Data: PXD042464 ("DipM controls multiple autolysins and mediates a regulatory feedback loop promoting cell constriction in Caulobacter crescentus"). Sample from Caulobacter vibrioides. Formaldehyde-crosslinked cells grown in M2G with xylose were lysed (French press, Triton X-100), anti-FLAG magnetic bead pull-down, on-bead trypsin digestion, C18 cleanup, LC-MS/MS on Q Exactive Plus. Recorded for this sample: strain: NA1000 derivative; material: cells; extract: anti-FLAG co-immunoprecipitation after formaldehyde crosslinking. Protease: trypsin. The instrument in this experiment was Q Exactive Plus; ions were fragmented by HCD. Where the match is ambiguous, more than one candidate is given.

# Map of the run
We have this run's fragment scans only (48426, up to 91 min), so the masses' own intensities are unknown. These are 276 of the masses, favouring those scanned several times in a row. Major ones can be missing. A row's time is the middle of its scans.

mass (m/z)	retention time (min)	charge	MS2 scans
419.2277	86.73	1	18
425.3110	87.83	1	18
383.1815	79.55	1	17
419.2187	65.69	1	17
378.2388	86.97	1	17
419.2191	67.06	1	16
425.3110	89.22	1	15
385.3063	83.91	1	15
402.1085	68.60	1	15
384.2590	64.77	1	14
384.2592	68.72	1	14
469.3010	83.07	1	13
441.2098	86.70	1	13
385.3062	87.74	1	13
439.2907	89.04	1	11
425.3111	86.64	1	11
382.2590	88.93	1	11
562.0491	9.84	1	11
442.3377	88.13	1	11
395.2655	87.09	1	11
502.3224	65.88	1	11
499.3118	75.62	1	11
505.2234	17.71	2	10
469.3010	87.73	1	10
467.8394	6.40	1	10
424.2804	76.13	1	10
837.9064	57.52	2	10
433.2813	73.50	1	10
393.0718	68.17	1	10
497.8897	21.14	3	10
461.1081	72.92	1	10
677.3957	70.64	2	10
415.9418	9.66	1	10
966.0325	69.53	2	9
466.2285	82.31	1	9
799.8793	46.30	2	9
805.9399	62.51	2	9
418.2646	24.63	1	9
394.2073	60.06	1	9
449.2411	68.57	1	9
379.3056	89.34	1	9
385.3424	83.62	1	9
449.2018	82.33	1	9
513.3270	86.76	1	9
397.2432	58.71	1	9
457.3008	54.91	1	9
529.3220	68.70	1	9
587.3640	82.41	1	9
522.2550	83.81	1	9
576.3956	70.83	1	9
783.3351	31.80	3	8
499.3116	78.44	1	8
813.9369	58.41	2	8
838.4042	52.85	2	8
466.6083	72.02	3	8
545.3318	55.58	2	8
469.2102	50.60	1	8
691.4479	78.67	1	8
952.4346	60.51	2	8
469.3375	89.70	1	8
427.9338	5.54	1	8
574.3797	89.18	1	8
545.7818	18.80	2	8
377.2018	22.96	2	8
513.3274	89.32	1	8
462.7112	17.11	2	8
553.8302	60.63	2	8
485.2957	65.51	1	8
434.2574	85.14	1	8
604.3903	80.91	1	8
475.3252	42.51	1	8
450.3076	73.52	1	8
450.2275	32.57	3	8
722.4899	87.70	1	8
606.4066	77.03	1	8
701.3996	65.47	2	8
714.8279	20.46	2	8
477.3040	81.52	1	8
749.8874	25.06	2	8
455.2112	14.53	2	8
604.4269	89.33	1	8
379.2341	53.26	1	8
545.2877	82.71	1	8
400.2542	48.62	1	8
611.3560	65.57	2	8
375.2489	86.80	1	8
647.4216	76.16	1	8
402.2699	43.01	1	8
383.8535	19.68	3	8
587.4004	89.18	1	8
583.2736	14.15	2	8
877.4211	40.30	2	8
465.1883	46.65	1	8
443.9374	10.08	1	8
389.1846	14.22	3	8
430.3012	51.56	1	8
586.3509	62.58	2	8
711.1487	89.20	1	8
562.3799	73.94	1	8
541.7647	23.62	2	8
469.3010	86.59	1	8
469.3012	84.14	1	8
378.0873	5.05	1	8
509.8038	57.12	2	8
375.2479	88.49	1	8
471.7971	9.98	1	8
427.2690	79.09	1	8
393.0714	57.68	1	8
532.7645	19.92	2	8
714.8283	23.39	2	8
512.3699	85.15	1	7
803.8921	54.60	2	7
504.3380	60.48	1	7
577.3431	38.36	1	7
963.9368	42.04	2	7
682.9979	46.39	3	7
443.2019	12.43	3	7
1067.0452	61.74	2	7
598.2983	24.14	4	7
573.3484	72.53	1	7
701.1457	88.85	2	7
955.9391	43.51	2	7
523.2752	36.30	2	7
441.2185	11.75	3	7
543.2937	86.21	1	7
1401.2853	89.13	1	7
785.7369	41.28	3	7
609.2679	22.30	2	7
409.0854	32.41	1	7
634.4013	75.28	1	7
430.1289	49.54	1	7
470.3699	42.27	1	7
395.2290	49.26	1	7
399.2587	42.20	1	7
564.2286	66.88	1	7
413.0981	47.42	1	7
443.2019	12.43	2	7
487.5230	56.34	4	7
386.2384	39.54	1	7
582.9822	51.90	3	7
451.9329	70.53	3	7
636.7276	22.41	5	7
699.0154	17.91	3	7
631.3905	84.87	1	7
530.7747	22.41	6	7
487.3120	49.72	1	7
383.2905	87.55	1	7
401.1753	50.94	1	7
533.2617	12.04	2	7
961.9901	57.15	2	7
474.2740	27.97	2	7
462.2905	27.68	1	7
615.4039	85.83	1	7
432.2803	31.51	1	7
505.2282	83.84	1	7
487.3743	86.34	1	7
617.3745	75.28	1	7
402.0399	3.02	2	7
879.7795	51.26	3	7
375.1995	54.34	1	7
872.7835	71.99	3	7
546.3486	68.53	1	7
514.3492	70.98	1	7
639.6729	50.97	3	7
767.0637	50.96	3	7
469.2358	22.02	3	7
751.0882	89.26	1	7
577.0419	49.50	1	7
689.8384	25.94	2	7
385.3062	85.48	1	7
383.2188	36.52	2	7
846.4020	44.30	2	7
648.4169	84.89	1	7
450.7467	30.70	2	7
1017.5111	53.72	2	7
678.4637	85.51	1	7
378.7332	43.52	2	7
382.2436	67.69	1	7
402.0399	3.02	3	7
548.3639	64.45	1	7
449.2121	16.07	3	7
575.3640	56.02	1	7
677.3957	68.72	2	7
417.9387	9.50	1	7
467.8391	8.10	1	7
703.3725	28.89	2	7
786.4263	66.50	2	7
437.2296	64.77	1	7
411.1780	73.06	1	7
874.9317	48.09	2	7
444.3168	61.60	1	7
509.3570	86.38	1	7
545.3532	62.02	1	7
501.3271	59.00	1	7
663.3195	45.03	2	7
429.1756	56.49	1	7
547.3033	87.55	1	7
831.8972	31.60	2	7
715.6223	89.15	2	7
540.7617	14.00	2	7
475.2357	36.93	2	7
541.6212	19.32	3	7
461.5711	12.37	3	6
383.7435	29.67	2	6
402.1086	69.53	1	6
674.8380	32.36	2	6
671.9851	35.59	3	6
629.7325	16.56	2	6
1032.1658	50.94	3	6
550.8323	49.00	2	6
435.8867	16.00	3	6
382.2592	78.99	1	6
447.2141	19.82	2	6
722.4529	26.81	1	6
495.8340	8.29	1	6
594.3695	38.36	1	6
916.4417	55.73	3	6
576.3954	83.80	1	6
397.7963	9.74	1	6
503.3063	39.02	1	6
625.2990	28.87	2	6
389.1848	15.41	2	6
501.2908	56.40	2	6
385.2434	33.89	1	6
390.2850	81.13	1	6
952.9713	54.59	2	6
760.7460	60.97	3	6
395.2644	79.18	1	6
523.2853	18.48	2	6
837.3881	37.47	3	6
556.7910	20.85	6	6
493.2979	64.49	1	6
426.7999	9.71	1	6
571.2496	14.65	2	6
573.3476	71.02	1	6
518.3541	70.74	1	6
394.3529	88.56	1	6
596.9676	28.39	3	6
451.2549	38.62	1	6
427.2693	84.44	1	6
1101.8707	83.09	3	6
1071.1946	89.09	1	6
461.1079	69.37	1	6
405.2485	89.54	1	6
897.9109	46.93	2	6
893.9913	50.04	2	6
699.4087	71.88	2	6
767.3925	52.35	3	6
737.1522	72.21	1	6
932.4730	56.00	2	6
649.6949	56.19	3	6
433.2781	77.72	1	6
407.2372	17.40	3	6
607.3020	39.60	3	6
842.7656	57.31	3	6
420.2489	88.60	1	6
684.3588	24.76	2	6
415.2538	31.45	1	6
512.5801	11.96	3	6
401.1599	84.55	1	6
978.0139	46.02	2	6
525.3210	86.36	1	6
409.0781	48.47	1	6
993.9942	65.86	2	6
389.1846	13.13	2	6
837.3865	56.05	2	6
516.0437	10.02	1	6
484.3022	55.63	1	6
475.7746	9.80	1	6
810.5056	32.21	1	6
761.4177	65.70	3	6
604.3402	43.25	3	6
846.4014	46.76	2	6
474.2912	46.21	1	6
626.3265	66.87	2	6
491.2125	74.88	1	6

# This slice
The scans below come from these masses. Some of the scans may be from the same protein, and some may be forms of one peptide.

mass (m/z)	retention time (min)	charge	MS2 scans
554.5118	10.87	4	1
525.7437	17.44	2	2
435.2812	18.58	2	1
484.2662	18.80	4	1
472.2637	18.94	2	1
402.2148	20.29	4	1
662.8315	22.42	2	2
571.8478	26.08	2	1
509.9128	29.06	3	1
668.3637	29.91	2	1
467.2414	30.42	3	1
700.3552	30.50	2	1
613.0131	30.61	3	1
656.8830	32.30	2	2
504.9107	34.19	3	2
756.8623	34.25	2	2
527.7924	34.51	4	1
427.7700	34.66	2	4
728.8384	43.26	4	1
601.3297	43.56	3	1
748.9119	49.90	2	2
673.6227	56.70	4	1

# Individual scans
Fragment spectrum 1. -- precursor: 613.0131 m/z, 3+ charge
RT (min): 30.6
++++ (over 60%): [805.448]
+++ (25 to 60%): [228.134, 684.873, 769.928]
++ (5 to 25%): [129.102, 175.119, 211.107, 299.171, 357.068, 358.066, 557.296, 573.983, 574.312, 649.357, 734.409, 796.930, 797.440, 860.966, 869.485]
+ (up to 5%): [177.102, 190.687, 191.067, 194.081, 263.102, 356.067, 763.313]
Interpretation: VQAAVAALHYRPNISAR
Confidence: confident, 99%
From: LacI-family transcriptional regulator (CCNA_02132, A0A0H3C9V7)
Assignments: 805.448: y15++; 684.873: y12++; 769.928: y14++; 228.134: b2; 734.409: y13++; 211.107: b2-NH3; 175.119: y1; 860.966: y16-NH3++; 299.171: b3; 649.357: y11++; 796.930: y15-NH3++; 557.296: y9++

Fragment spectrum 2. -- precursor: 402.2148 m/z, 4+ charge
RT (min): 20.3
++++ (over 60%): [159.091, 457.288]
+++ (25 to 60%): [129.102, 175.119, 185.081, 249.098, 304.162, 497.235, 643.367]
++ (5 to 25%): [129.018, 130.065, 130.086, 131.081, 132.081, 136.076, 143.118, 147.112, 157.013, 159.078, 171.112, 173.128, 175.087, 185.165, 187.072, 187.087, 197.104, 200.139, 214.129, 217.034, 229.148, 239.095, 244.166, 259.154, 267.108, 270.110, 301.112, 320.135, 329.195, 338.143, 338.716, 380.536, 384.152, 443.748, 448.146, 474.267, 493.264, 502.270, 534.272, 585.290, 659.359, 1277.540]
Interpretation: EHAELRPVAEAVER
Confidence: probable, 90%
From: Peptide chain release factor 1 (prfA, Q9A9V5)
Assignments: 304.162: y2; 175.119: y1; 249.098: b2-H2O; 474.267: y4; 267.108: b2; 493.264: b9-H2O++; 502.270: b9++; 320.135: b3-H2O; 338.143: b3

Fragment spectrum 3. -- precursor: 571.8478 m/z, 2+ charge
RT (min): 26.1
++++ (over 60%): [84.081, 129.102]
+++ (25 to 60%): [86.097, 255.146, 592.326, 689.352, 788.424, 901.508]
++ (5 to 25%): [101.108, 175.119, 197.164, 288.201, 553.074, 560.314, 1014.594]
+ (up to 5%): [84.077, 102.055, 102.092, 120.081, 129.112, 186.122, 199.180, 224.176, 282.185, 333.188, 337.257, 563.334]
Interpretation: KLLVEQVTGR
Confidence: confident, 99%
From: Malonyl CoA-acyl carrier protein transacylase (CCNA_01746, A0A0H3C853)
Assignments: 84.081: imm(K-NH3); 901.508: y8; 86.097: imm(L/I); 788.424: y7; 689.352: y6; 1014.594: y9; 175.119: y1; 560.314: y5; 101.108: a1; 224.176: b2-H2O; 129.112: imm(R); 337.257: b3-H2O; 333.188: y3; 563.334: p-NH3++; 102.055: imm(E)

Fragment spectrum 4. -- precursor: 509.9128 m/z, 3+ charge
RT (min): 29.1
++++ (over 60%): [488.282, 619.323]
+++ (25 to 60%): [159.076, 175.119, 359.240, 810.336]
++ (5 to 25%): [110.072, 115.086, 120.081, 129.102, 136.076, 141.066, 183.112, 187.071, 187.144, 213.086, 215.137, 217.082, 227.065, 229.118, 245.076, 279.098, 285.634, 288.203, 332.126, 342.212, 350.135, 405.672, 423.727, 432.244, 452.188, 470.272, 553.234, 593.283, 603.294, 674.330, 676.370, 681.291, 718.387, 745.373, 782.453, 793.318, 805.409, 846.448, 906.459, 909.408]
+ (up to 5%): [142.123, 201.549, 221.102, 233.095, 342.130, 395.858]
Interpretation: DAQHTQEVMEALR
Confidence: confident, 99%
From: L-threonine dehydratase catabolic TdcB (CCNA_03750, A0A0H3CE74)
Assignments: 619.323: y5; 488.282: y4; 159.076: a2; 810.336: b7; 175.119: y1; 359.240: y3; 110.072: imm(H); 718.387: y6; 187.071: b2; 681.291: b6; 553.234: b5; 452.188: b4; 909.408: b8; 229.118: int(EV); 405.672: b7++; 332.126: int(MEA); 288.203: y2; 342.212: y3-NH3; 470.272: y4-H2O

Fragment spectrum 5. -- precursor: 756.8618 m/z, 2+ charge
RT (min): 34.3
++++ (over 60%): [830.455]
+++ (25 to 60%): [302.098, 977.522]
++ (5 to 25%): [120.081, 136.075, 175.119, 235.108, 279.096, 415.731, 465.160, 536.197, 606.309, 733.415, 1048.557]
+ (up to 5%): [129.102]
Interpretation: ADDYAFPKGELMR
Confidence: confident, 99%
From: Enoyl-[acyl-carrier-protein] reductase [NADH] (fabI, A0A0H3CEH0)
Assignments: 830.455: y7; 302.098: b3; 977.522: y8; 1048.557: y9; 136.075: imm(Y); 465.160: b4; 536.197: b5; 606.309: y10++; 415.731: y7++; 120.081: imm(F); 235.108: int(YA); 279.096: int(DY); 175.119: y1

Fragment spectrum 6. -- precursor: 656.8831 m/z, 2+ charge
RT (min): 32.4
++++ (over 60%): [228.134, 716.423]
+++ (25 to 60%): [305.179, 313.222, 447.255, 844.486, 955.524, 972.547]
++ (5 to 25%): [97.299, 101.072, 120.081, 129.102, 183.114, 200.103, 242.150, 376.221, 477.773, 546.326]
Interpretation: AGVIQQGLVAASAK
Confidence: confident, 99%
From: Glucan 1,4-beta-glucosidase (CCNA_00839, A0A0H3C7X7)
Assignments: 228.134: b3; 716.423: y8; 972.547: y10; 447.255: y5; 844.486: y9; 305.179: y3; 955.524: y10-NH3; 546.326: y6; 129.102: y1-H2O; 242.150: int(IQ); 376.221: y4; 477.773: y10-H2O++; 101.072: a2

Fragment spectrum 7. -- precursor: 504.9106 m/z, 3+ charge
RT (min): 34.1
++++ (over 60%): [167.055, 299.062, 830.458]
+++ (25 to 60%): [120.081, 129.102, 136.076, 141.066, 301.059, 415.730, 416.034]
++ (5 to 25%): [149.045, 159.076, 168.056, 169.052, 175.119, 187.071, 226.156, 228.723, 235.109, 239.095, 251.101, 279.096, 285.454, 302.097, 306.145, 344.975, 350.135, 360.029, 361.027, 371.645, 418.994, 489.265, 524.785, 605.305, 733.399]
Same neutral mass as scan 5, in a different charge state and at about the same time. Recurring here: that scan's b3, y1, y7 and y7++.
Interpretation: ADDYAFPKGELMR
Confidence: confident, 99%
From: Enoyl-[acyl-carrier-protein] reductase [NADH] (fabI, A0A0H3CEH0)
Assignments: 830.458: y7; 415.730: y7++; 120.081: imm(F); 136.076: imm(Y); 159.076: a2; 605.305: y5; 350.135: int(DYA); 187.071: b2; 175.119: y1; 489.265: y8++; 302.097: b3; 733.399: y6; 524.785: y9++

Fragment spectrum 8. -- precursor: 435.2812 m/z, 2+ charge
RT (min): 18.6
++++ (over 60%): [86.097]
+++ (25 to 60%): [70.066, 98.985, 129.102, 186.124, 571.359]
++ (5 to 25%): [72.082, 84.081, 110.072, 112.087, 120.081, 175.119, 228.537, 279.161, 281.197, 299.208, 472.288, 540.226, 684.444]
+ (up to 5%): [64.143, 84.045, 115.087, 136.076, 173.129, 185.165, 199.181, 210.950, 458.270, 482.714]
Interpretation: GKLVSLPR
Confidence: confident, 99%
From: GTP pyrophosphokinase rsh (spoT, A0A0H3C9W6)
Assignments: 86.097: imm(L/I); 70.066: imm(P); 186.124: b2; 571.359: y5; 472.288: y4; 72.082: imm(V); 684.444: y6; 84.081: imm(K-NH3); 281.197: b3-H2O; 175.119: y1; 299.208: b3; 112.087: imm(R-NH3)

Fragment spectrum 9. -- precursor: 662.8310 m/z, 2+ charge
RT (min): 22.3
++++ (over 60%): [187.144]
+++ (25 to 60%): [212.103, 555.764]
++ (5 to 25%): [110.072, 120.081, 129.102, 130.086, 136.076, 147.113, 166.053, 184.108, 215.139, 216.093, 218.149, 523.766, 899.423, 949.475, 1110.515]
Interpretation: TIPNYNTM(ox)GVAK
Confidence: probable, 90%
From: Enoyl-[acyl-carrier-protein] reductase [NADH] (fabI, A0A0H3CEH0)
Assignments: 187.144: a2; 212.103: int(PN); 555.764: y10++; 899.423: y8; 129.102: y1-H2O; 1110.515: y10; 147.113: y1; 949.475: y9-CH4SO; 184.108: int(PN-CO); 215.139: b2; 218.149: y2; 523.766: y10-CH4SO++; 130.086: y1-NH3; 136.076: imm(Y)

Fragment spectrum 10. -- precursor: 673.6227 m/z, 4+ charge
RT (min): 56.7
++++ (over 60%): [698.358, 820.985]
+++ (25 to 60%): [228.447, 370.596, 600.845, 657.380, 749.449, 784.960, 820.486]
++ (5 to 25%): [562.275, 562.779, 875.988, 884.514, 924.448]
Interpretation: DALRGGQPEQAAAILGRPFAIEGVVR
Confidence: probable, 90%
From: Riboflavin biosynthesis protein (CCNA_00740, A0A0H3C659)
Assignments: 698.358: b7; 820.985: y16++ isotope; 820.486: y16++; 749.449: y14++; 784.960: y15++; 600.845: y11++; 657.380: y12++; 875.988: y17-NH3++; 924.448: b9; 884.514: y17++; 562.779: b11++ isotope; 562.275: b11++

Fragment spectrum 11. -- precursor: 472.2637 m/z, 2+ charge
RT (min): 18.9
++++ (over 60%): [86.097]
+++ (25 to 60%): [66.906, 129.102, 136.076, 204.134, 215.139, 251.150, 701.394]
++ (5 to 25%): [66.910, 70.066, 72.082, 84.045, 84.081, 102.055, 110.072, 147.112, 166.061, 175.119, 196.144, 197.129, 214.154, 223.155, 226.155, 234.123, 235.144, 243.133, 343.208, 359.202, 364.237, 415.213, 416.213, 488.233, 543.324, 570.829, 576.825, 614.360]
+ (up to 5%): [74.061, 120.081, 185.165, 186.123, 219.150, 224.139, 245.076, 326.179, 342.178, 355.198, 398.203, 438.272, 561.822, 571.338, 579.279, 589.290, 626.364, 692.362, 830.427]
Interpretation: LESASLPAR
Confidence: confident, 99%
From: GTP pyrophosphokinase rsh (spoT, A0A0H3C9W6)
Assignments: 86.097: imm(L/I); 701.394: y7; 215.139: a2; 70.066: imm(P); 243.133: b2; 488.233: b5; 175.119: y1; 343.208: y3; 543.324: y5; 102.055: imm(E); 84.045: imm(E-H2O); 614.360: y6; 326.179: y3-NH3; 830.427: y8

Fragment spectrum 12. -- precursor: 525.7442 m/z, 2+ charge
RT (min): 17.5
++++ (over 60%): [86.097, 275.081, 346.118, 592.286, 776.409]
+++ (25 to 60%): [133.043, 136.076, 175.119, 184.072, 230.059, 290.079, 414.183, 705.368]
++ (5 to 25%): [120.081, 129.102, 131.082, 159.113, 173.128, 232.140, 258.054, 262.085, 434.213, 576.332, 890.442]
Interpretation: C(cam)NAISAGAMR
Confidence: confident, 99%
From: Enoyl-[acyl-carrier-protein] reductase [NADH] (fabI, A0A0H3CEH0)
Assignments: 592.286: y6; 86.097: imm(L/I); 346.118: b3; 776.409: y8; 275.081: b2; 133.043: a1; 175.119: y1; 705.368: y7; 258.054: b2-NH3; 890.442: y9; 434.213: y4

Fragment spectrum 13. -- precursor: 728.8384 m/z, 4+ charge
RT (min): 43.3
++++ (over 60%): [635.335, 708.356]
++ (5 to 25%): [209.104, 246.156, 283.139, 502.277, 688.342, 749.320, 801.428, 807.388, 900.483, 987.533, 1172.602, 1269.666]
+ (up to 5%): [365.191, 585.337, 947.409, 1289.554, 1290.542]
Interpretation: HAGVVDLDHEDGHDPRDFWEPLEAR
Confidence: probable, 90%
From: 2'-deoxycytidine 5'-triphosphate deaminase (CCNA_02320, A0A0H3C8S3)
Assignments: 708.356: y11++; 749.320: b14++; 209.104: b2; 246.156: y2; 807.388: b8; 585.337: y5; 365.191: b4

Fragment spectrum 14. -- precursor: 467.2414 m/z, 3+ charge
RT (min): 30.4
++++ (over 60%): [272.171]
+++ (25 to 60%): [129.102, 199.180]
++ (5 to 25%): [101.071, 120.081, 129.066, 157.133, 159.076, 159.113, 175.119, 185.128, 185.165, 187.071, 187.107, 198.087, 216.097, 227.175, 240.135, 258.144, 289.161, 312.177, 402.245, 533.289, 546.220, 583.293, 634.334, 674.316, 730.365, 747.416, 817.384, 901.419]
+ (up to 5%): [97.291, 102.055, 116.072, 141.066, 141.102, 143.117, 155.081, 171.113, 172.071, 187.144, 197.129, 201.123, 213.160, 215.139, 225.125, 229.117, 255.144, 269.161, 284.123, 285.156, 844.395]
Interpretation: GASVALGNFDGVHR
Confidence: confident, 99%
From: Riboflavin biosynthesis protein (CCNA_00740, A0A0H3C659)
Assignments: 175.119: y1; 240.135: int(ASV-H2O); 101.071: a2; 901.419: y8; 120.081: imm(F); 583.293: y5; 258.144: int(ASV); 129.066: b2; 730.365: y6; 312.177: y2; 198.087: b3-H2O; 216.097: b3; 844.395: y7; 285.156: int(LGN)

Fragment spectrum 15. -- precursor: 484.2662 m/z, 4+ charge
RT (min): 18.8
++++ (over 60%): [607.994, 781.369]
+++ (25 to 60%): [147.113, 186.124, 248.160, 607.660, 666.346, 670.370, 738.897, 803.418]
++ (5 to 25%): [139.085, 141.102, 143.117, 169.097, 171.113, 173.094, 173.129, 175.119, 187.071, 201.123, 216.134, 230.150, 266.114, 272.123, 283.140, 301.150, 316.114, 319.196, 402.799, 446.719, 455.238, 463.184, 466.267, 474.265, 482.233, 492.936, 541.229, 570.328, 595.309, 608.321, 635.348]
Compared with scan 2, the neutral mass is about 328.21 Da heavier. Shared peaks include that scan's y1 and y4. Moved by the same mass: that scan's b2 to 595.309 (b5 here), b3 to 666.346 (b6 here).
Interpretation: LSKEHAELRPVAEAVER
Confidence: confident, 99%
From: Peptide chain release factor 1 (prfA, Q9A9V5)
Assignments: 607.994: y16+++ isotope; 607.660: y16+++; 738.897: y13++; 666.346: b6; 803.418: y14++; 670.370: y12++; 570.328: y10++; 175.119: y1; 201.123: b2; 595.309: b5; 474.265: y4; 173.129: a2; 482.233: int(SKEH); 492.936: y13+++; 272.123: int(AEA)

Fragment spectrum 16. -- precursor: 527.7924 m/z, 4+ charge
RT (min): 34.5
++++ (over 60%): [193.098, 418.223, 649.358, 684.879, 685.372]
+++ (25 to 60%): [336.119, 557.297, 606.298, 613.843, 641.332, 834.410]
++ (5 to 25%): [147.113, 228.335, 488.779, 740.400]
Compared with scan 1, the neutral mass is about 271.12 Da heavier. The peaks in common include that scan's y9++, y11++ and y12++.
Interpretation: DRVQAAVAALHYRPNISAR
Confidence: probable, 90%
From: LacI-family transcriptional regulator (CCNA_02132, A0A0H3C9V7)
Assignments: 684.879: y12++; 649.358: y11++; 557.297: y9++; 613.843: y10++; 641.332: b6; 488.779: y8++; 740.400: b7

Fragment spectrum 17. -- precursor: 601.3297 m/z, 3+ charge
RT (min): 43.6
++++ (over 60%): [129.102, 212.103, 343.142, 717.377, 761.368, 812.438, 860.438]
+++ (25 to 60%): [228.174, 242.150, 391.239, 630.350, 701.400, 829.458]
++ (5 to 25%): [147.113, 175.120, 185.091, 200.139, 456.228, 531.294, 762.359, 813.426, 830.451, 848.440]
Interpretation: TEKTTAEVIQVPNMLK
Confidence: probable, 90%
From: Hpt domain-containing protein (CCNA_01278, A0A0H3C6Y4)
Assignments: 343.142: int(PNM); 129.102: y1-H2O; 761.368: b7; 860.438: b8; 812.438: y7-NH3; 701.400: y6; 829.458: y7; 391.239: y3; 456.228: int(PNML); 147.113: y1

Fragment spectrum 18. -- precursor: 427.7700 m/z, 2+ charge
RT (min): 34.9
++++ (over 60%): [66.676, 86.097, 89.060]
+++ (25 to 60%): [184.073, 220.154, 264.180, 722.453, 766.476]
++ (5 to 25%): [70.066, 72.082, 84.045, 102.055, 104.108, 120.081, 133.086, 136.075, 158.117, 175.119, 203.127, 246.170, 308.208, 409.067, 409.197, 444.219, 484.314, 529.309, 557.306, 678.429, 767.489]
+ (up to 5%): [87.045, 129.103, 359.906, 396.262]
Interpretation: no reliable match

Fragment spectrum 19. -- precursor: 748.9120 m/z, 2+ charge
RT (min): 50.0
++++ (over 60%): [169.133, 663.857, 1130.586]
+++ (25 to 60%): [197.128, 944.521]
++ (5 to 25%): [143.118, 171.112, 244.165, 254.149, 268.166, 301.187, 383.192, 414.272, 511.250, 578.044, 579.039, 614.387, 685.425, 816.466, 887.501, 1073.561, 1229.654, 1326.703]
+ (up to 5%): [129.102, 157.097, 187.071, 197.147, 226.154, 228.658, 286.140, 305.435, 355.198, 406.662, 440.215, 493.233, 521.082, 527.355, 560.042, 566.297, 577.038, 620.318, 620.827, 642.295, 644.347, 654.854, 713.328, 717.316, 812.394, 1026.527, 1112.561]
Interpretation: AVPVGEGAMASLIGPK
Confidence: confident, 99%
From: Malonyl CoA-acyl carrier protein transacylase (CCNA_01746, A0A0H3C853)
Assignments: 169.133: int(VP-CO); 1130.586: y12; 663.857: y14++; 197.128: int(VP); 944.521: y10; 301.187: y3; 383.192: int(PVGE); 1229.654: y13; 816.466: y8; 143.118: a2; 254.149: int(PVG); 685.425: y7; 171.112: b2; 1073.561: y11; 268.166: b3; 1326.703: y14; 614.387: y6; 414.272: y4; 887.501: y9; 244.165: y2; 511.250: int(PVGEGA); 654.854: y14-H2O++; 527.355: y5; 226.154: y2-H2O; 440.215: int(PVGEG); 812.394: b9; 129.102: y1-H2O; 157.097: int(VG); 286.140: int(VGE); 187.071: int(GE)

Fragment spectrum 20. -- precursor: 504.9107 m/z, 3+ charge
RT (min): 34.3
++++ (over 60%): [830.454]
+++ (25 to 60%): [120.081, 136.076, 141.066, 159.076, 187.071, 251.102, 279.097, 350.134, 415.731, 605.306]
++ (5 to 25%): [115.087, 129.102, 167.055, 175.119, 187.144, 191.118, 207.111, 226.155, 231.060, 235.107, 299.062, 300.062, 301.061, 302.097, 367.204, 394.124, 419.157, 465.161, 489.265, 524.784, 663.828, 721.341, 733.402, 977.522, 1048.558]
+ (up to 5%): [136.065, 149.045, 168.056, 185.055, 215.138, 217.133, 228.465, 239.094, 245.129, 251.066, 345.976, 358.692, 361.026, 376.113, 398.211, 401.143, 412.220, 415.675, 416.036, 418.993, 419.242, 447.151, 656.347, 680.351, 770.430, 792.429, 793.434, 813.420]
Same precursor as scan 7 and at about the same time. Shared peaks include scan 7's b3, y1, y5, y6, y7, y7++, y8++ and y9++.
Interpretation: ADDYAFPKGELMR
Confidence: confident, 99%
From: Enoyl-[acyl-carrier-protein] reductase [NADH] (fabI, A0A0H3CEH0)
Assignments: 830.454: y7; 415.731: y7++; 136.076: imm(Y); 279.097: int(DY); 159.076: a2; 187.071: b2; 605.306: y5; 120.081: imm(F); 350.134: int(DYA); 251.102: int(DY-CO); 489.265: y8++; 394.124: int(DDY); 733.402: y6; 226.155: int(PK); 977.522: y8; 175.119: y1; 302.097: b3; 663.828: y11++; 1048.558: y9; 367.204: y6++; 524.784: y9++; 235.107: int(YA); 465.161: b4; 721.341: y12++; 231.060: int(DD); 207.111: int(YA-CO); 419.242: y3; 813.420: y7-NH3; 217.133: int(FP-CO); 447.151: b4-H2O; 245.129: int(FP); 412.220: int(PKGE); 656.347: int(PKGELM); 358.692: y6-NH3++

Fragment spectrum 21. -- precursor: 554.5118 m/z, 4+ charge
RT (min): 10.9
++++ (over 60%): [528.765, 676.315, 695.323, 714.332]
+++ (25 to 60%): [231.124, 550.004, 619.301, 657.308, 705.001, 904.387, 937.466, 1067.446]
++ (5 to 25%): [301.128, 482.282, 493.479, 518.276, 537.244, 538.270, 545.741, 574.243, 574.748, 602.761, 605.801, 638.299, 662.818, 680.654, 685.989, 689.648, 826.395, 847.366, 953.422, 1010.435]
Interpretation: LASPC(cam)FTSHGRVGGMHETDR
Confidence: possible, 60%
Close rivals: another sequence or form [possible, 40%]
From: Uncharacterized protein (CCNA_03015, A0A0H3CC13), if the peptide is right
Assignments: 676.315: b6; 714.332: b14++; 657.308: y5; 550.004: p-H2O++++; 904.387: b17-NH3++

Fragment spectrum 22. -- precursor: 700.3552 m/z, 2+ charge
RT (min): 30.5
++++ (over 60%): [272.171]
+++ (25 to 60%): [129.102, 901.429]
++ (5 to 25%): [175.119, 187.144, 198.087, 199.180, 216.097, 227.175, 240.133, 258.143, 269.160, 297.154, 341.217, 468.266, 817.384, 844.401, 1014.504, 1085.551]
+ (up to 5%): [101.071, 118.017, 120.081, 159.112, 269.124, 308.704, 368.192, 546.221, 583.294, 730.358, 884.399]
Same neutral mass as scan 14, at another charge and at about the same time. Shared peaks include that scan's b3, y1, y5, y6, y7 and y8.
Interpretation: GASVALGNFDGVHR
Confidence: confident, 99%
From: Riboflavin biosynthesis protein (CCNA_00740, A0A0H3C659)
Assignments: 901.429: y8; 1085.551: y10; 1014.504: y9; 175.119: y1; 216.097: b3; 341.217: int(VALG); 468.266: y4; 240.133: int(ASV-H2O); 258.143: int(ASV); 297.154: b4-H2O; 844.401: y7; 198.087: b3-H2O; 884.399: y8-NH3; 730.358: y6; 101.071: a2; 368.192: b5-H2O; 120.081: imm(F); 583.294: y5

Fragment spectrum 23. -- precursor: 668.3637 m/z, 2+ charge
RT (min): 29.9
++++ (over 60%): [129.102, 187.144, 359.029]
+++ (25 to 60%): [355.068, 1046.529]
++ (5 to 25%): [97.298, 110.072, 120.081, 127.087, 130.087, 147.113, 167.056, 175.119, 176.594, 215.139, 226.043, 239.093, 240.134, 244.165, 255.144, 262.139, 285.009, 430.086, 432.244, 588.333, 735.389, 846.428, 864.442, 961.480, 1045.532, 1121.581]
Interpretation: TLEKEFGVGIDK
Confidence: confident, 99%
From: Malonyl CoA-acyl carrier protein transacylase (CCNA_01746, A0A0H3C853)
Assignments: 129.102: y1-H2O; 187.144: a2; 215.139: b2; 262.139: y2; 864.442: y8; 1121.581: y10; 147.113: y1; 588.333: y6; 432.244: y4; 130.087: y1-NH3; 846.428: y8-H2O; 120.081: imm(F)

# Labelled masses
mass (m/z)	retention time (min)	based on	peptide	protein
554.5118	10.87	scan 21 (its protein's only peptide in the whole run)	LASPC(cam)FTSHGRVGGMHETDR (uncertain)	Uncharacterized protein (A0A0H3CC13), if the peptide is right (rests on one peptide)
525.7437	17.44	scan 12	C(cam)NAISAGAMR	fabI
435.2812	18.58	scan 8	GKLVSLPR	spoT
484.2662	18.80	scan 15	LSKEHAELRPVAEAVER	prfA
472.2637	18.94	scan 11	LESASLPAR	spoT
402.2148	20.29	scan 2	EHAELRPVAEAVER	prfA
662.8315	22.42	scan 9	TIPNYNTM(ox)GVAK	fabI
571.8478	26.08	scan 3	KLLVEQVTGR	Malonyl CoA-acyl carrier protein transacylase (A0A0H3C853)
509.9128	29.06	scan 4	DAQHTQEVMEALR	L-threonine dehydratase catabolic TdcB (A0A0H3CE74)
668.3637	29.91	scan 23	TLEKEFGVGIDK	Malonyl CoA-acyl carrier protein transacylase (A0A0H3C853)
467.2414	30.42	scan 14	GASVALGNFDGVHR	Riboflavin biosynthesis protein (A0A0H3C659)
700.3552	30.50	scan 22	GASVALGNFDGVHR	Riboflavin biosynthesis protein (A0A0H3C659)
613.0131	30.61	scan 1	VQAAVAALHYRPNISAR	LacI-family transcriptional regulator (A0A0H3C9V7)
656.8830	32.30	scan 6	AGVIQQGLVAASAK	Glucan 1,4-beta-glucosidase (A0A0H3C7X7)
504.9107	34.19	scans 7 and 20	ADDYAFPKGELMR	fabI
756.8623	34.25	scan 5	ADDYAFPKGELMR	fabI
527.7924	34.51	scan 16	DRVQAAVAALHYRPNISAR	LacI-family transcriptional regulator (A0A0H3C9V7)
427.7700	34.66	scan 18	not assigned	-
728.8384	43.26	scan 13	HAGVVDLDHEDGHDPRDFWEPLEAR	2'-deoxycytidine 5'-triphosphate deaminase (A0A0H3C8S3)
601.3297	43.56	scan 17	TEKTTAEVIQVPNMLK	Hpt domain-containing protein (A0A0H3C6Y4)
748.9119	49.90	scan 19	AVPVGEGAMASLIGPK	Malonyl CoA-acyl carrier protein transacylase (A0A0H3C853)
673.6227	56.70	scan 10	DALRGGQPEQAAAILGRPFAIEGVVR	Riboflavin biosynthesis protein (A0A0H3C659)

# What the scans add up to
- Scans 1 and 16: 2 peptides of LacI-family transcriptional regulator (CCNA_02132, A0A0H3C9V7). These scans cover residues 37-55 of its 339 residues.
- Scans 2 and 15: 2 peptides of Peptide chain release factor 1 (prfA, Q9A9V5). These scans cover residues 34-50 of its 356 residues.
- Scans 3, 19 and 23: 3 peptides of Malonyl CoA-acyl carrier protein transacylase (CCNA_01746, A0A0H3C853). These scans cover residues 75-86, 126-141 and 248-257 of its 314 residues.
- Scans 5, 7, 9, 12 and 20: 3 peptides of Enoyl-[acyl-carrier-protein] reductase [NADH] (fabI, A0A0H3CEH0). These scans cover residues 2-14, 161-172 and 193-202 of its 271 residues.
- Scans 8 and 11: 2 peptides of GTP pyrophosphokinase rsh (spoT, A0A0H3C9W6). These scans cover residues 244-252 and 421-428 of its 742 residues.
- Scans 10, 14 and 22: 2 peptides of Riboflavin biosynthesis protein (CCNA_00740, A0A0H3C659). These scans cover residues 18-31 and 173-198 of its 313 residues.